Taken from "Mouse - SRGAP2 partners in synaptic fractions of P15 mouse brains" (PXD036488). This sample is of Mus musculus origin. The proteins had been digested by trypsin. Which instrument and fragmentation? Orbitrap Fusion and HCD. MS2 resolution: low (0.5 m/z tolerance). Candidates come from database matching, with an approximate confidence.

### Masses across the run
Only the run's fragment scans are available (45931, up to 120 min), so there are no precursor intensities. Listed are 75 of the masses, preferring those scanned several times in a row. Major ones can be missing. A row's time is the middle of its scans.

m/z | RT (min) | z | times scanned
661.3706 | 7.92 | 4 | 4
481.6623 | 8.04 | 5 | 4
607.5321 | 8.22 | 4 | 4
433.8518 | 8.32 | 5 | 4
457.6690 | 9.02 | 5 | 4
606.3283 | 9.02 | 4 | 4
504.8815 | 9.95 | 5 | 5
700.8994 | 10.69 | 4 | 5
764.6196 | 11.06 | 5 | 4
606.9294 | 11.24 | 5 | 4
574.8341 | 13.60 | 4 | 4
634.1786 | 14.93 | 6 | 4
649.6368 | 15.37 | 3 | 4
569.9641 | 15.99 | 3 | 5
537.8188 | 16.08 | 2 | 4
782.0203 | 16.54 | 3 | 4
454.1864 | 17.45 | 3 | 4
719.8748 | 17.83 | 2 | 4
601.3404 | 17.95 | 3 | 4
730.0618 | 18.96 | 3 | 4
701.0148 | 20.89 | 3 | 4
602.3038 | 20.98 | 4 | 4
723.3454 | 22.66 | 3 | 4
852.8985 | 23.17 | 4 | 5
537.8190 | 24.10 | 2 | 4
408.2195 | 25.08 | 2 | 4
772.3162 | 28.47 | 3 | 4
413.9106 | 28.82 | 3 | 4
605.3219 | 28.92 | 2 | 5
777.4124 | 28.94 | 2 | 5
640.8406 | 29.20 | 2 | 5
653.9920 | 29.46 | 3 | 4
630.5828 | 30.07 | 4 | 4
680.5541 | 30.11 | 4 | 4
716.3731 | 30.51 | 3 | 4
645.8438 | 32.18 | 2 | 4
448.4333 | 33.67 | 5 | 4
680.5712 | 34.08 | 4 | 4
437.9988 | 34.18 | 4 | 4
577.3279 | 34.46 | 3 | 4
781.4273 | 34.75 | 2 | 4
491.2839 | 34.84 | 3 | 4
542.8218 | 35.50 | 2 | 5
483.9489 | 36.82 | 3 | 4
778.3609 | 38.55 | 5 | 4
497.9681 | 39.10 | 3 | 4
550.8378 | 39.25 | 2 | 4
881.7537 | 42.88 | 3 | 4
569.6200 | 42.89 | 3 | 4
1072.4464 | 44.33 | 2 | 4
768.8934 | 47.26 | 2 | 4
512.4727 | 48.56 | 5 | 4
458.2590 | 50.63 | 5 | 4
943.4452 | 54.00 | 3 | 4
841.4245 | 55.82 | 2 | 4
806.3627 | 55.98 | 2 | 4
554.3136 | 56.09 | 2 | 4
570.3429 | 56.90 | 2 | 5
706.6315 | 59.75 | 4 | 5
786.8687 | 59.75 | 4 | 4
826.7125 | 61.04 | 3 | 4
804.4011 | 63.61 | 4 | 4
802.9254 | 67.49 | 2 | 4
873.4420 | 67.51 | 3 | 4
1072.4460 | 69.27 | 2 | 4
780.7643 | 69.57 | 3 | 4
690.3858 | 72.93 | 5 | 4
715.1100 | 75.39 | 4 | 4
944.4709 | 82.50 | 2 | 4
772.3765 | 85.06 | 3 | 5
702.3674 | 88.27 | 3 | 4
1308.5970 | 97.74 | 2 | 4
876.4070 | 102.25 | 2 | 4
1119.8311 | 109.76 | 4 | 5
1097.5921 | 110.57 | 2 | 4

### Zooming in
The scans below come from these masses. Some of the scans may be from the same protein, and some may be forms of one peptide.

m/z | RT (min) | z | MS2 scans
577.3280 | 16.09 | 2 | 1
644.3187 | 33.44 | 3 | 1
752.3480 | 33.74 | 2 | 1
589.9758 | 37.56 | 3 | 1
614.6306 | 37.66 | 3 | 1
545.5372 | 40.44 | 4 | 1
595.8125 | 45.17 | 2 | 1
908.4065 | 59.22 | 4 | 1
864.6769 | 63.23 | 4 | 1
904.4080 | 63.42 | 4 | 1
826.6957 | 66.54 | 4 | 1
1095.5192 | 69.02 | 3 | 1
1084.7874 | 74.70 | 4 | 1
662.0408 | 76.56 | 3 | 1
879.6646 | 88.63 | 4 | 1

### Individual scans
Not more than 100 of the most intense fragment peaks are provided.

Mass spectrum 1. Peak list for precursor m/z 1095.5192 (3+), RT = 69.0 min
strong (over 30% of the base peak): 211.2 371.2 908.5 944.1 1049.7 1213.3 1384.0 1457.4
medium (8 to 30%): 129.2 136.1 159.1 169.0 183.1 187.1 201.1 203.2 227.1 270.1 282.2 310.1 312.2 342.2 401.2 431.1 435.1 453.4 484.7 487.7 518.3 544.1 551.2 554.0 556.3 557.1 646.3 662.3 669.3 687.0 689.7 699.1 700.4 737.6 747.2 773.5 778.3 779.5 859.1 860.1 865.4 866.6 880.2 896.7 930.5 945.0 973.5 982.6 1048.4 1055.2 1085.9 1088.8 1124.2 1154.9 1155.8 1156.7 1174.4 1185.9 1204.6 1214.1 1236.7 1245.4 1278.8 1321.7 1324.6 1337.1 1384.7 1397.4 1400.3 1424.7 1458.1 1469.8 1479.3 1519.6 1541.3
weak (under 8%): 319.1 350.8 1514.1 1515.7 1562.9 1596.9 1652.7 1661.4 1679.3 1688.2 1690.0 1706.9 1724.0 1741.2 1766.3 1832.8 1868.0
Explained peaks: 203.2 y2 +LA | 371.2 y4 +PA | 518.3 y5 +F | 1397.4 y13 | 1514.1 y28^2 | 487.7 b8^2 | 1174.4 b10 +AE | 687.0 b12^2 +VV | 737.6 b13^2 +T | 859.1 b15^2 +QD | 908.5 b16^2 +V | 944.1 b17^2 +A | 662.3 b18^3 +P | 1049.7 b19^2 +N | 1213.3 b22^2 +PDD | 1384.0 b25^2 +PED | 1457.4 b26^2 +F | 1541.3 b28^2 +PA | 646.3 b5-H2O | 129.2 a1 | 136.1 imm(Y)
Best match: RTENYGPRAEVVTQDVAPNPDDPEDFPALA isolated at M+1 0.65; RTENYGPRAEVVTQDVAPN[+0.9840]PDDPEDFPALA 0.10; another sequence or form 0.25
Protein: Intracellular hyaluronan-binding protein 4 (Habp4, Q9JKS5), if the peptide is right

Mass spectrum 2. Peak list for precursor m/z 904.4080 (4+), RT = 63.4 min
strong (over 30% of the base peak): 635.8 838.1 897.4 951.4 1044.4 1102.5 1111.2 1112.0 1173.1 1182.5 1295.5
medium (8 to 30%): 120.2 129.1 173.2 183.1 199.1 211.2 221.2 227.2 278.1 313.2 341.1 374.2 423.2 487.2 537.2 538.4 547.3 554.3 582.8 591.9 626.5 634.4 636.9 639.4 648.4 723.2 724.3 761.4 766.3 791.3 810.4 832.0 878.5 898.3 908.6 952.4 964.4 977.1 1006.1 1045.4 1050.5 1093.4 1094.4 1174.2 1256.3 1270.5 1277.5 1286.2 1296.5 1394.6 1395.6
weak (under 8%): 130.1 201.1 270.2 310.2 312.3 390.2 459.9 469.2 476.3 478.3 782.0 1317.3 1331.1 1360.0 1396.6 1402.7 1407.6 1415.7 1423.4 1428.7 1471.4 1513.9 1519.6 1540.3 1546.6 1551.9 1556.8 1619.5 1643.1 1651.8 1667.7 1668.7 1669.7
Explained peaks: 278.1 y2 +MK | 537.2 y4 +MQ | 723.2 y6 +GE | 810.4 y7 +S | 897.4 y8 +S | 1044.4 y9 +F | 1270.5 y11 +PE | 635.8 y11^2 | 1667.7 y15 | 1111.2 y20^2 | 487.2 b5 | 634.4 b6 +F | 1182.5 b12 | 591.9 b12^2 | 1295.5 b13 +I | 648.4 b13^2 | 1394.6 b14 +V | 1173.1 b23^2 | 1286.2 b25^2 +PE | 1360.0 b26^2 +F | 129.1 y1-H2O | 199.1 b2-NH3 | 1093.4 b11-H2O | 898.3 y8 M+1 | 1045.4 y9 M+1 | 1296.5 b13 M+1 | 1395.6 b14 M+1 | 1668.7 y15 M+1
Best match: KSDGVFSDTSSAIVPSTHMPDANPEFSSGEMQMK 0.99
Protein: Rab11 family-interacting protein 2 (Rab11fip2, G3XA57)

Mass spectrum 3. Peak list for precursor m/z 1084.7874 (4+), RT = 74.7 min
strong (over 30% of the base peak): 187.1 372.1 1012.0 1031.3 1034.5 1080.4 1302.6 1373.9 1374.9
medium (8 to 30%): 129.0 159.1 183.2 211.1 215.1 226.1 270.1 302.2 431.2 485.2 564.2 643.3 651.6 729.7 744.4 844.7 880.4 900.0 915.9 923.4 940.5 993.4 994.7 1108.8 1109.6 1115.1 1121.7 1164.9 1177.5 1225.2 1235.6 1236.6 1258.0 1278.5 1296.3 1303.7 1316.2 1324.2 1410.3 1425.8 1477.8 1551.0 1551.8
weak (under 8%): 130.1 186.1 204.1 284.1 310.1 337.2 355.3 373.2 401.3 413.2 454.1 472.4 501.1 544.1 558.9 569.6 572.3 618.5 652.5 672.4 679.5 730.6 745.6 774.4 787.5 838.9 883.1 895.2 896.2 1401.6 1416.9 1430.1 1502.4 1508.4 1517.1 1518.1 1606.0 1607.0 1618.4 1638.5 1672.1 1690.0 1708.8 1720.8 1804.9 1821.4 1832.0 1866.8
Explained peaks: 372.1 y3 +PQK | 485.2 y4 +L | 572.3 y5 +S | 643.3 y6 +A | 744.4 y7 +T | 1302.6 y12 | 923.4 y17^2 | 1324.2 y24^2 | 883.1 y24^3 | 1373.9 y25^2 +V | 1430.1 y26^2 +I | 1502.4 y28^2 +GS | 1551.0 y29^2 +P | 1034.5 y29^3 | 1115.1 y31^3 +NQ | 1296.3 y36^3 | 215.1 b2 +TL | 302.2 b3 +S | 564.2 b5 +FD | 880.4 b8 +TSK | 993.4 b9 +L | 1235.6 b11 +NQ | 618.5 b11^2 | 1517.1 b28^2 | 1012.0 b28^3 | 129.0 y1-H2O | 940.5 y9-NH3 | 284.1 b3-H2O | 431.2 b4-H2O | 187.1 a2 | 844.7 y23^3 or b16^2 | 1080.4 parent-H2O^4 | 373.2 y3 M+1 | 1236.6 b11 M+1 | 1303.7 y12 M+1
Best match: TLSFDTSKLNQPGSIVDEGEHSFGRQSDPFTNVTASLPQK isolated at M+1 0.95
Protein: Rab11 family-interacting protein 2 (Rab11fip2, G3XA57)

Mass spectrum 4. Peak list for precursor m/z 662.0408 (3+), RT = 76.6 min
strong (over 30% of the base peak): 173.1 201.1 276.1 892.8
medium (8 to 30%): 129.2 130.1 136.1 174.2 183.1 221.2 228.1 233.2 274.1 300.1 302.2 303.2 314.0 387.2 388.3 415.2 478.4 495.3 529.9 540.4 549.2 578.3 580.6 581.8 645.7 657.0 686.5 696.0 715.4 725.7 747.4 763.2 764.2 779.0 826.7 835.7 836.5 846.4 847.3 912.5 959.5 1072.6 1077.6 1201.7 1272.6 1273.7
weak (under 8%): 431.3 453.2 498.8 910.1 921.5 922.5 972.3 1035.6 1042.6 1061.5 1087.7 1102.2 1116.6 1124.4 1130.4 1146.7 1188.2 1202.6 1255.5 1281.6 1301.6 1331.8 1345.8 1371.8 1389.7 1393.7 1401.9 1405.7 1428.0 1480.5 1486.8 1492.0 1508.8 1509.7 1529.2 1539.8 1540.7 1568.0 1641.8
Explained peaks: 276.1 y2 +TR | 747.4 y6 | 846.4 y7 +V | 959.5 y8 +L | 1072.6 y9 +L | 1201.7 y10 +E | 1272.6 y11 +A | 1371.8 y12 +V | 686.5 y12^2 | 779.0 y14^2 +AN | 835.7 y15^2 +N | 892.8 y16^2 +L | 201.1 b2 +SI | 912.5 b9 | 183.1 b2-H2O | 173.1 a2 | 847.3 y7 M+1 | 1202.6 y10 M+1 | 1273.7 y11 M+1
Best match: SILNANVAELLVVEKDTR 0.99
Protein: Dimethyladenosine transferase 1, mitochondrial (Tfb1m, Q8JZM0)

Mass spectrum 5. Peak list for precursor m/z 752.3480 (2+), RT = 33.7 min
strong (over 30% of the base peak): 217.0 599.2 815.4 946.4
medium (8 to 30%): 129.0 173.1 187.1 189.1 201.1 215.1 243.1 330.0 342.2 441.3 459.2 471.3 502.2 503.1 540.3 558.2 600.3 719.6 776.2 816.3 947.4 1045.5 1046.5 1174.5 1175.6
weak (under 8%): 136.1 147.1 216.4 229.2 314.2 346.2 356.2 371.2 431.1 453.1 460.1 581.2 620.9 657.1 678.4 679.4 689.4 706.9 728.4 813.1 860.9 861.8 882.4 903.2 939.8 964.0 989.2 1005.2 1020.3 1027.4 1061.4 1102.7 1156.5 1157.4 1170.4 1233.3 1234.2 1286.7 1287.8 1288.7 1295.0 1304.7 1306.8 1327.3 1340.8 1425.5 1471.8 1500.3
Explained peaks: 147.1 y1 +K | 502.2 y4 +PEE | 599.2 y5 +P | 728.4 y6 +E | 815.4 y7 +S | 946.4 y8 +M | 1045.5 y9 +V | 1174.5 y10 +E | 217.0 b2 +SE | 330.0 b3 +I | 459.2 b4 +E | 558.2 b5 +V | 689.4 b6 +M | 776.2 b7 +S | 129.0 y1-H2O | 581.2 y5-H2O | 1027.4 y9-H2O | 1156.5 y10-H2O | 441.3 b4-H2O | 540.3 b5-H2O | 189.1 a2 | 431.1 a4 | 460.1 b4 M+1 | 600.3 y5 M+1 | 816.3 y7 M+1 | 947.4 y8 M+1 | 1046.5 y9 M+1 | 1175.6 y10 M+1
Best match: SEIEVMSEPPEEK 0.99
Protein: SLIT-ROBO Rho GTPase-activating protein 2 (Srgap2, Q91Z67)

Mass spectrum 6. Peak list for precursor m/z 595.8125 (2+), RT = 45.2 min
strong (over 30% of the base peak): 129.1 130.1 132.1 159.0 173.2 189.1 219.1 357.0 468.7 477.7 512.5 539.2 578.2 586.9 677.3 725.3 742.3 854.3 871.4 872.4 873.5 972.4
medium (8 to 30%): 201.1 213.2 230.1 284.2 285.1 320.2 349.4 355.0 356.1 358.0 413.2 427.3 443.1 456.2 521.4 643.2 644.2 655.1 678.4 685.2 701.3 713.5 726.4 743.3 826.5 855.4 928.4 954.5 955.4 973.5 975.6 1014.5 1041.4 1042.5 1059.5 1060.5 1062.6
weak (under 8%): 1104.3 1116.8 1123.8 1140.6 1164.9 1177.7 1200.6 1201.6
Explained peaks: 132.1 y1 +I | 219.1 y2 +S | 320.2 y3 +T | 975.6 y8 | 1062.6 y9 +S | 443.1 b4 | 742.3 b6 +LW | 871.4 b7 +E | 972.4 b8 +T | 1059.5 b9 +S | 201.1 y2-H2O | 725.3 b6-NH3 | 854.3 b7-NH3 | 954.5 b8-H2O | 955.4 b8-NH3 | 1041.4 b9-H2O | 1042.5 b9-NH3 | 586.9 parent-H2O^2 | 159.0 imm(W) | 726.4 b6-NH3 M+1 | 855.4 b7-NH3 M+1 | 872.4 b7 M+1 | 973.5 b8 M+1
Best match: QSARLWETSI 0.99
Protein: Disintegrin and metalloproteinase domain-containing protein 22 (Adam22, Q9R1V6)

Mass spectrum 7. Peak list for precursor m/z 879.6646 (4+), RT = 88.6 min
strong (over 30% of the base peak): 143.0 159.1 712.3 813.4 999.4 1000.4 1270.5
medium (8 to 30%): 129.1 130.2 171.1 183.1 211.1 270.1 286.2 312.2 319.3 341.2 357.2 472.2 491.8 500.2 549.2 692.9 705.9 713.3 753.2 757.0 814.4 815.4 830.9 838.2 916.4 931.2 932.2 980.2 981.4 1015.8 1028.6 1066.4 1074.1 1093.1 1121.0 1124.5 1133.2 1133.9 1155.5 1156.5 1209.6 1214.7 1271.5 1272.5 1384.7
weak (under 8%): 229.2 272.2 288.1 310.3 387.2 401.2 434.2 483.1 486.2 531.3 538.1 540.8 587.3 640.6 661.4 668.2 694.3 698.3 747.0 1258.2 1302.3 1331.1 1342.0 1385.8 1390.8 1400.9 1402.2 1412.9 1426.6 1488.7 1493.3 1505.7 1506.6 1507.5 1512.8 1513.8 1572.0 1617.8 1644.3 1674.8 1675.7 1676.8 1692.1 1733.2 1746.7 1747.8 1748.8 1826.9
Explained peaks: nothing assigned
Best match: unknown

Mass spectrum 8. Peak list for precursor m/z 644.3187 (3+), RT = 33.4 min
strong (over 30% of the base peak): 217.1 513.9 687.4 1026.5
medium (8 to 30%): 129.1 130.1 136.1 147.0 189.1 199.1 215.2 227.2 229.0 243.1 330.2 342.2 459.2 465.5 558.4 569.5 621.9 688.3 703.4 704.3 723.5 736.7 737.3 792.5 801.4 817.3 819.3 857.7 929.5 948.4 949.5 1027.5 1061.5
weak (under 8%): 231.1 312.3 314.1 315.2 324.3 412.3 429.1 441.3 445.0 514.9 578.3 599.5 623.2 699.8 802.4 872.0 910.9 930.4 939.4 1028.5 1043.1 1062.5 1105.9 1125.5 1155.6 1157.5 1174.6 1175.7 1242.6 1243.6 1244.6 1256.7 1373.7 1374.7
Against scan 5, the neutral mass is about 427.25 Da heavier. Recurring here: scan 5's b2, b3 and b4. Shifted by that mass: scan 5's y4 to 929.5 (y8 here), y5 to 1026.5 (y9 here), y6 to 1155.6 (y10 here), y7 to 1242.6 (y11 here), y8 to 1373.7 (y12 here).
Explained peaks: 703.4 y6 | 929.5 y8 +PE | 465.5 y8^2 | 1026.5 y9 +P | 513.9 y9^2 | 1155.6 y10 +E | 578.3 y10^2 | 1242.6 y11 +S | 621.9 y11^2 | 1373.7 y12 +M | 687.4 y12^2 | 736.7 y13^2 +V | 801.4 y14^2 +E | 217.1 b2 +SE | 330.2 b3 +I | 459.2 b4 +E | 229.0 y2-NH3 | 569.5 y10-H2O^2 | 199.1 b2-H2O | 441.3 b4-H2O | 189.1 a2 | 930.4 y8 M+1 | 1027.5 y9 M+1 | 1243.6 y11 M+1 | 1374.7 y12 M+1
Best match: SEIEVMSEPPEEKVTAR 0.99
Protein: SLIT-ROBO Rho GTPase-activating protein 2 (Srgap2, Q91Z67)

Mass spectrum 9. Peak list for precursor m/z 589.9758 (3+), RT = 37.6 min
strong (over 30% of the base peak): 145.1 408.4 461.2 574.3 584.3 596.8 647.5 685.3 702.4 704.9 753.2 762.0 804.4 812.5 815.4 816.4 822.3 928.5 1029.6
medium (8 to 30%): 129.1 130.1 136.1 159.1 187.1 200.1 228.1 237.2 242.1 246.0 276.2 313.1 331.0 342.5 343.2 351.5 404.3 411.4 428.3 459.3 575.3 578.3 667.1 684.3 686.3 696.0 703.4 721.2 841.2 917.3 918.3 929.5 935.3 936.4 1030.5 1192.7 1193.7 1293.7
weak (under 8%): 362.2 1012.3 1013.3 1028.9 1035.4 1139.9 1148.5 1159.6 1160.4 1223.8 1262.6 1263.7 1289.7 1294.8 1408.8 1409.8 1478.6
Explained peaks: 276.2 y2 +EK | 404.3 y3 +K | 461.2 y4 +G | 574.3 y5 +L | 702.4 y6 +Q | 815.4 y7 +I | 408.4 y7^2 | 928.5 y8 +I | 1029.6 y9 +T | 1192.7 y10 +Y | 596.8 y10^2 | 1293.7 y11 +T | 647.5 y11^2 | 1408.8 y12 +D | 704.9 y12^2 | 762.0 y13^2 +N | 812.5 y14^2 +T | 841.2 y15^2 +G | 145.1 b2 +SG | 246.0 b3 +T | 129.1 y1-H2O | 684.3 y6-H2O | 685.3 y6-NH3 | 696.0 y12-H2O^2 | 228.1 b3-H2O | 721.2 b7-H2O | 822.3 b8-H2O | 935.3 b9-H2O | 584.3 parent-H2O^3 | 136.1 imm(Y) | 575.3 y5 M+1 | 686.3 y6-NH3 M+1 | 703.4 y6 M+1 | 816.4 y7 M+1 | 929.5 y8 M+1 | 936.4 b9-H2O M+1 | 1030.5 y9 M+1 | 1193.7 y10 M+1 | 1294.8 y11 M+1 | 1409.8 y12 M+1
Best match: SGTNDTYTIIQLGKEK 0.99
Protein: Rab11 family-interacting protein 2 (Rab11fip2, G3XA57)

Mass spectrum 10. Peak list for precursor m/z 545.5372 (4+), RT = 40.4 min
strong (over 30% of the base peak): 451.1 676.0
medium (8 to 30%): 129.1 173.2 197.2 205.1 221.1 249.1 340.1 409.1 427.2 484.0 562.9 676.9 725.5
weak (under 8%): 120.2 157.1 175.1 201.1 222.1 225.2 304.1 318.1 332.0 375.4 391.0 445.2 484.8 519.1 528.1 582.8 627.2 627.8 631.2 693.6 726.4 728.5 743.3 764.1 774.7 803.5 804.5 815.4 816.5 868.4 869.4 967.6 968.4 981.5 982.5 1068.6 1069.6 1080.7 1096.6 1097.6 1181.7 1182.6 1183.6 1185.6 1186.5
Explained peaks: 175.1 y1 +R | 391.0 y6^2 | 676.0 y12^2 | 451.1 y12^3 | 725.5 y13^2 +V | 484.0 y13^3 | 803.5 y15^2 +GV | 225.2 b2 +[-17.0265]-QI | 340.1 b3 +D | 427.2 b4 +S | 631.2 b6 +FG | 157.1 y1-H2O | 409.1 b4-H2O | 197.2 a2 | 562.9 y10^2 or b11-H2O^2 | 120.2 imm(F)
Best match: [-17.0265]-QIDSFGVVPESGSLKSPHRR 0.99
Protein: Rab11 family-interacting protein 2 (Rab11fip2, G3XA57)

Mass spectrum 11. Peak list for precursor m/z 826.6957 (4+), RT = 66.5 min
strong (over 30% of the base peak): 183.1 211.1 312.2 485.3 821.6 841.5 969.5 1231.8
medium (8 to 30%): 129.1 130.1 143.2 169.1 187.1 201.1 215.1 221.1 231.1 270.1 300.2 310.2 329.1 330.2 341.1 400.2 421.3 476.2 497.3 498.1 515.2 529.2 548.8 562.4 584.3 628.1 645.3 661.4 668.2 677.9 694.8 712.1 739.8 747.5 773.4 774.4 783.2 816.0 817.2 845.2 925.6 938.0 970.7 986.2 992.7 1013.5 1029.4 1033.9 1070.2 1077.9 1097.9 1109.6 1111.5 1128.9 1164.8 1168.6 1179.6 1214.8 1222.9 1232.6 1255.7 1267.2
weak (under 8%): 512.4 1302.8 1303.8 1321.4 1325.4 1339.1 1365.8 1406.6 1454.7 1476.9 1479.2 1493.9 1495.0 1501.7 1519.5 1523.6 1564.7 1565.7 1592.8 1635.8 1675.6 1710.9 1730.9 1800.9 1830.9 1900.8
Explained peaks: 773.4 y7 | 969.5 y9 +PV | 485.3 y9^2 | 1255.7 y12 +NGD | 677.9 y13^2 +V | 1710.9 y17 | 1033.9 y20^2 +QVK | 1097.9 y21^2 +E | 1231.8 y24^2 +PGL | 821.6 y24^3 | 1267.2 y25^2 +A | 845.2 y25^3 | 1302.8 y26^2 +A | 215.1 b2 +VD | 329.1 b3 +N | 400.2 b4 +A | 515.2 b5 +D | 628.1 b6 +L | 841.5 b9 +AAA | 421.3 b9^2 | 1592.8 b16 | 925.6 b19^2 +EAG | 1493.9 y15-NH3 | 497.3 b5-H2O | 187.1 a2 | 1495.0 y15-NH3 M+1
Best match: VDNADLAAAPGLEQVKEAGVVNGDPVSLGIQKK isolated at M+1 0.99
Protein: Protein CUSTOS (Custos, Q3UY34)

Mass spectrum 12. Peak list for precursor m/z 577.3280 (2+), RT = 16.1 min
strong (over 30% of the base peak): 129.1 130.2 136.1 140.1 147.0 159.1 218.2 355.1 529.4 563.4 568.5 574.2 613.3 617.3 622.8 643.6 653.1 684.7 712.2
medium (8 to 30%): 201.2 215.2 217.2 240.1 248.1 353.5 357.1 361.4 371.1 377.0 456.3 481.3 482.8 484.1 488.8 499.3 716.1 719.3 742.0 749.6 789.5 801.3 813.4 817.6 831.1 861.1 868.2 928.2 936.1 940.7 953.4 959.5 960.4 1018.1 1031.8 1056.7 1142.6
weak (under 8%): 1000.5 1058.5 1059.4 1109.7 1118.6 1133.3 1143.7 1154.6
Explained peaks: nothing assigned
Best match: no reliable match

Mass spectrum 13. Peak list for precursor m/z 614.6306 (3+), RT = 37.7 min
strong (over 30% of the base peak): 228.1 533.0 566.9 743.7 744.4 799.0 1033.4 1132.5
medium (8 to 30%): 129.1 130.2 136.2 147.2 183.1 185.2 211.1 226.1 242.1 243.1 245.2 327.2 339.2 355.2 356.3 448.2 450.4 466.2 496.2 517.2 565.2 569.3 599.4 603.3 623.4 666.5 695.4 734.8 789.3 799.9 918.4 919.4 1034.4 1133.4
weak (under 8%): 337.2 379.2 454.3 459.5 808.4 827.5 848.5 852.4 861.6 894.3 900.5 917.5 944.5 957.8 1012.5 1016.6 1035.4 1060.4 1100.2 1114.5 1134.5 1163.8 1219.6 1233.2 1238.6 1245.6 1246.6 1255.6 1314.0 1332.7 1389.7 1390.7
Explained peaks: 379.2 y3 +FGR | 466.2 y4 +S | 603.3 y5 +H | 789.3 y7 +GE | 918.4 y8 +E | 1033.4 y9 +D | 517.2 y9^2 | 1132.5 y10 +V | 566.9 y10^2 | 1245.6 y11 +I | 623.4 y11^2 | 1332.7 y12 +S | 1389.7 y13 +G | 695.4 y13^2 | 743.7 y14^2 +P | 496.2 y14^3 | 228.1 b2 +LN | 356.3 b3 +Q | 448.2 y4-H2O | 900.5 y8-H2O | 734.8 y14-H2O^2 | 799.0 y15-H2O^2 | 211.1 b2-NH3 | 569.3 a6 | 339.2 b3-NH3 or y9-H2O^3 | 919.4 y8 M+1 | 1034.4 y9 M+1 | 1133.4 y10 M+1 | 1246.6 y11 M+1 | 1390.7 y13 M+1
Best match: LNQPGSIVDEGEHSFGR 0.99
Protein: Rab11 family-interacting protein 2 (Rab11fip2, G3XA57)

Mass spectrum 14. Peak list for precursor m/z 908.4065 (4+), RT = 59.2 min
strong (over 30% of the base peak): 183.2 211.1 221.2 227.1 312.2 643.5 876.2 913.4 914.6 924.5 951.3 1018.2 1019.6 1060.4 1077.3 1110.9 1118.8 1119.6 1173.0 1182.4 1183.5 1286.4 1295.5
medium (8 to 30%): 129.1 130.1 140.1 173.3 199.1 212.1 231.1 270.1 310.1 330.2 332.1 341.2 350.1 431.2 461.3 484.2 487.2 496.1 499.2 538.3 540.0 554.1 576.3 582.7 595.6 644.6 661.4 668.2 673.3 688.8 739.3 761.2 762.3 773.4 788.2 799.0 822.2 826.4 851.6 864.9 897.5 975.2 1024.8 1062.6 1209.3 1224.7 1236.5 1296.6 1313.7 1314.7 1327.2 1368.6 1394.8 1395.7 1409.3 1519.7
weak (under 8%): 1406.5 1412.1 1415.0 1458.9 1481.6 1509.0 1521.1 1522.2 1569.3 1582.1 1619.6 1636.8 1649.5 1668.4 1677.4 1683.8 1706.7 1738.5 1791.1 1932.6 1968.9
Compared with scan 2, this peptide measures about 15.99 Da heavier. The peaks in common include scan 2's b5, b12, b13 and b23^2. Moved by the same mass: scan 2's y6 to 739.3, y7 to 826.4, y8 to 913.4, y9 to 1060.4, y11 to 1286.4.
Explained peaks: 739.3 y6 | 826.4 y7 +S | 913.4 y8 +S | 1060.4 y9 +F | 1286.4 y11 +PE | 1683.8 y15 | 487.2 b5 | 1182.4 b12 | 1295.5 b13 +I | 1173.0 b23^2 | 1677.4 b32^2 | 129.1 y1-H2O | 199.1 b2-NH3 | 1668.4 b32-H2O^2 | 1118.8 y20^2 or b32^3 | 1296.6 b13 M+1
Best match: KSDGVFSDTSSAIVPSTHMPDANPEFSSGEM[+15.9949]QMK 0.65; KSDGVFSDTSSAIVPSTHMPDANPEFSSGEMQM[+15.9949]K 0.25
Protein: Rab11 family-interacting protein 2 (Rab11fip2, G3XA57)

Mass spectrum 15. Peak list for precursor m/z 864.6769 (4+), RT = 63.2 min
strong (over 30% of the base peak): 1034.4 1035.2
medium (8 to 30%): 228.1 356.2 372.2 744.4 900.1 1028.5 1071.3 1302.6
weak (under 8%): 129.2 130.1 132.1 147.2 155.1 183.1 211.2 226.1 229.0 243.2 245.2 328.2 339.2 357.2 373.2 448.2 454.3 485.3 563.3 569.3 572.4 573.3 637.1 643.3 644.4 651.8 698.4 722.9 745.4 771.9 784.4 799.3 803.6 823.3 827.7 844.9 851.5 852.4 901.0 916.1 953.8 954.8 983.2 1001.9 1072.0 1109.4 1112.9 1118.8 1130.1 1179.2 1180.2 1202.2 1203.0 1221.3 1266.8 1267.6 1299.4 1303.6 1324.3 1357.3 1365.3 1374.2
Relative to scan 13, this peptide measures about 1613.81 Da heavier. Recurring here: that scan's b2 and b3. Moved by the same mass, divided by the ion's charge: that scan's y9^2 to 1324.3 (y24^2 here), y14^3 to 1034.4 (y29^3 here).
Explained peaks: 372.2 y3 +PQK | 243.2 y4^2 +L | 572.4 y5 +S | 643.3 y6 +A | 744.4 y7 +T | 1302.6 y12 | 1202.2 y22^2 | 1266.8 y23^2 +E | 1324.3 y24^2 +D | 1034.4 y29^3 | 228.1 b2 +LN | 356.2 b3 +Q | 211.2 b2-NH3 | 339.2 b3-NH3 | 569.3 a6 | 1071.3 y30-NH3^3 or y30-H2O^3 | 357.2 b3 M+1 | 373.2 y3 M+1 | 573.3 y5 M+1 | 644.4 y6 M+1 | 745.4 y7 M+1 | 1303.6 y12 M+1
Best match: LNQPGSIVDEGEHSFGRQSDPFTNVTASLPQK 0.99
Protein: Rab11 family-interacting protein 2 (Rab11fip2, G3XA57)

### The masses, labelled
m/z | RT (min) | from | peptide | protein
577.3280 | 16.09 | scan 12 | unlabelled | -
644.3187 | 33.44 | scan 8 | SEIEVMSEPPEEKVTAR | Srgap2
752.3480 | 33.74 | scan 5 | SEIEVMSEPPEEK | Srgap2
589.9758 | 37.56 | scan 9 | SGTNDTYTIIQLGKEK | Rab11fip2
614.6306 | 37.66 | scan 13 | LNQPGSIVDEGEHSFGR | Rab11fip2
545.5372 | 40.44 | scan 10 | [-17.0265]-QIDSFGVVPESGSLKSPHRR | Rab11fip2
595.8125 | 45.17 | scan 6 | QSARLWETSI | Adam22
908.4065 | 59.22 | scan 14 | KSDGVFSDTSSAIVPSTHMPDANPEFSSGEM[+15.9949]QMK (site uncertain) | Rab11fip2
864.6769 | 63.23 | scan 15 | LNQPGSIVDEGEHSFGRQSDPFTNVTASLPQK | Rab11fip2
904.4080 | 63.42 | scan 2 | KSDGVFSDTSSAIVPSTHMPDANPEFSSGEMQMK | Rab11fip2
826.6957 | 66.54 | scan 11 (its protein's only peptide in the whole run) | VDNADLAAAPGLEQVKEAGVVNGDPVSLGIQKK isolated at M+1 | Custos (rests on one peptide)
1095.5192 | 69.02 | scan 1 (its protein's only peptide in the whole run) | RTENYGPRAEVVTQDVAPNPDDPEDFPALA isolated at M+1 (uncertain) | Habp4, if the peptide is right (rests on one peptide)
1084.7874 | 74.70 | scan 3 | TLSFDTSKLNQPGSIVDEGEHSFGRQSDPFTNVTASLPQK isolated at M+1 | Rab11fip2
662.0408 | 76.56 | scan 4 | SILNANVAELLVVEKDTR | Tfb1m
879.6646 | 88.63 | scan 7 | unlabelled | -

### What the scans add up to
- Scans 2, 3, 9, 10, 13, 14 and 15: 6 peptides of Rab11 family-interacting protein 2 (Rab11fip2, G3XA57). These scans cover residues 31-46, 175-208 and 255-314 of its 512 residues.
- Scans 5 and 8: 2 peptides of SLIT-ROBO Rho GTPase-activating protein 2 (Srgap2, Q91Z67). These scans cover residues 799-815 of its 1071 residues.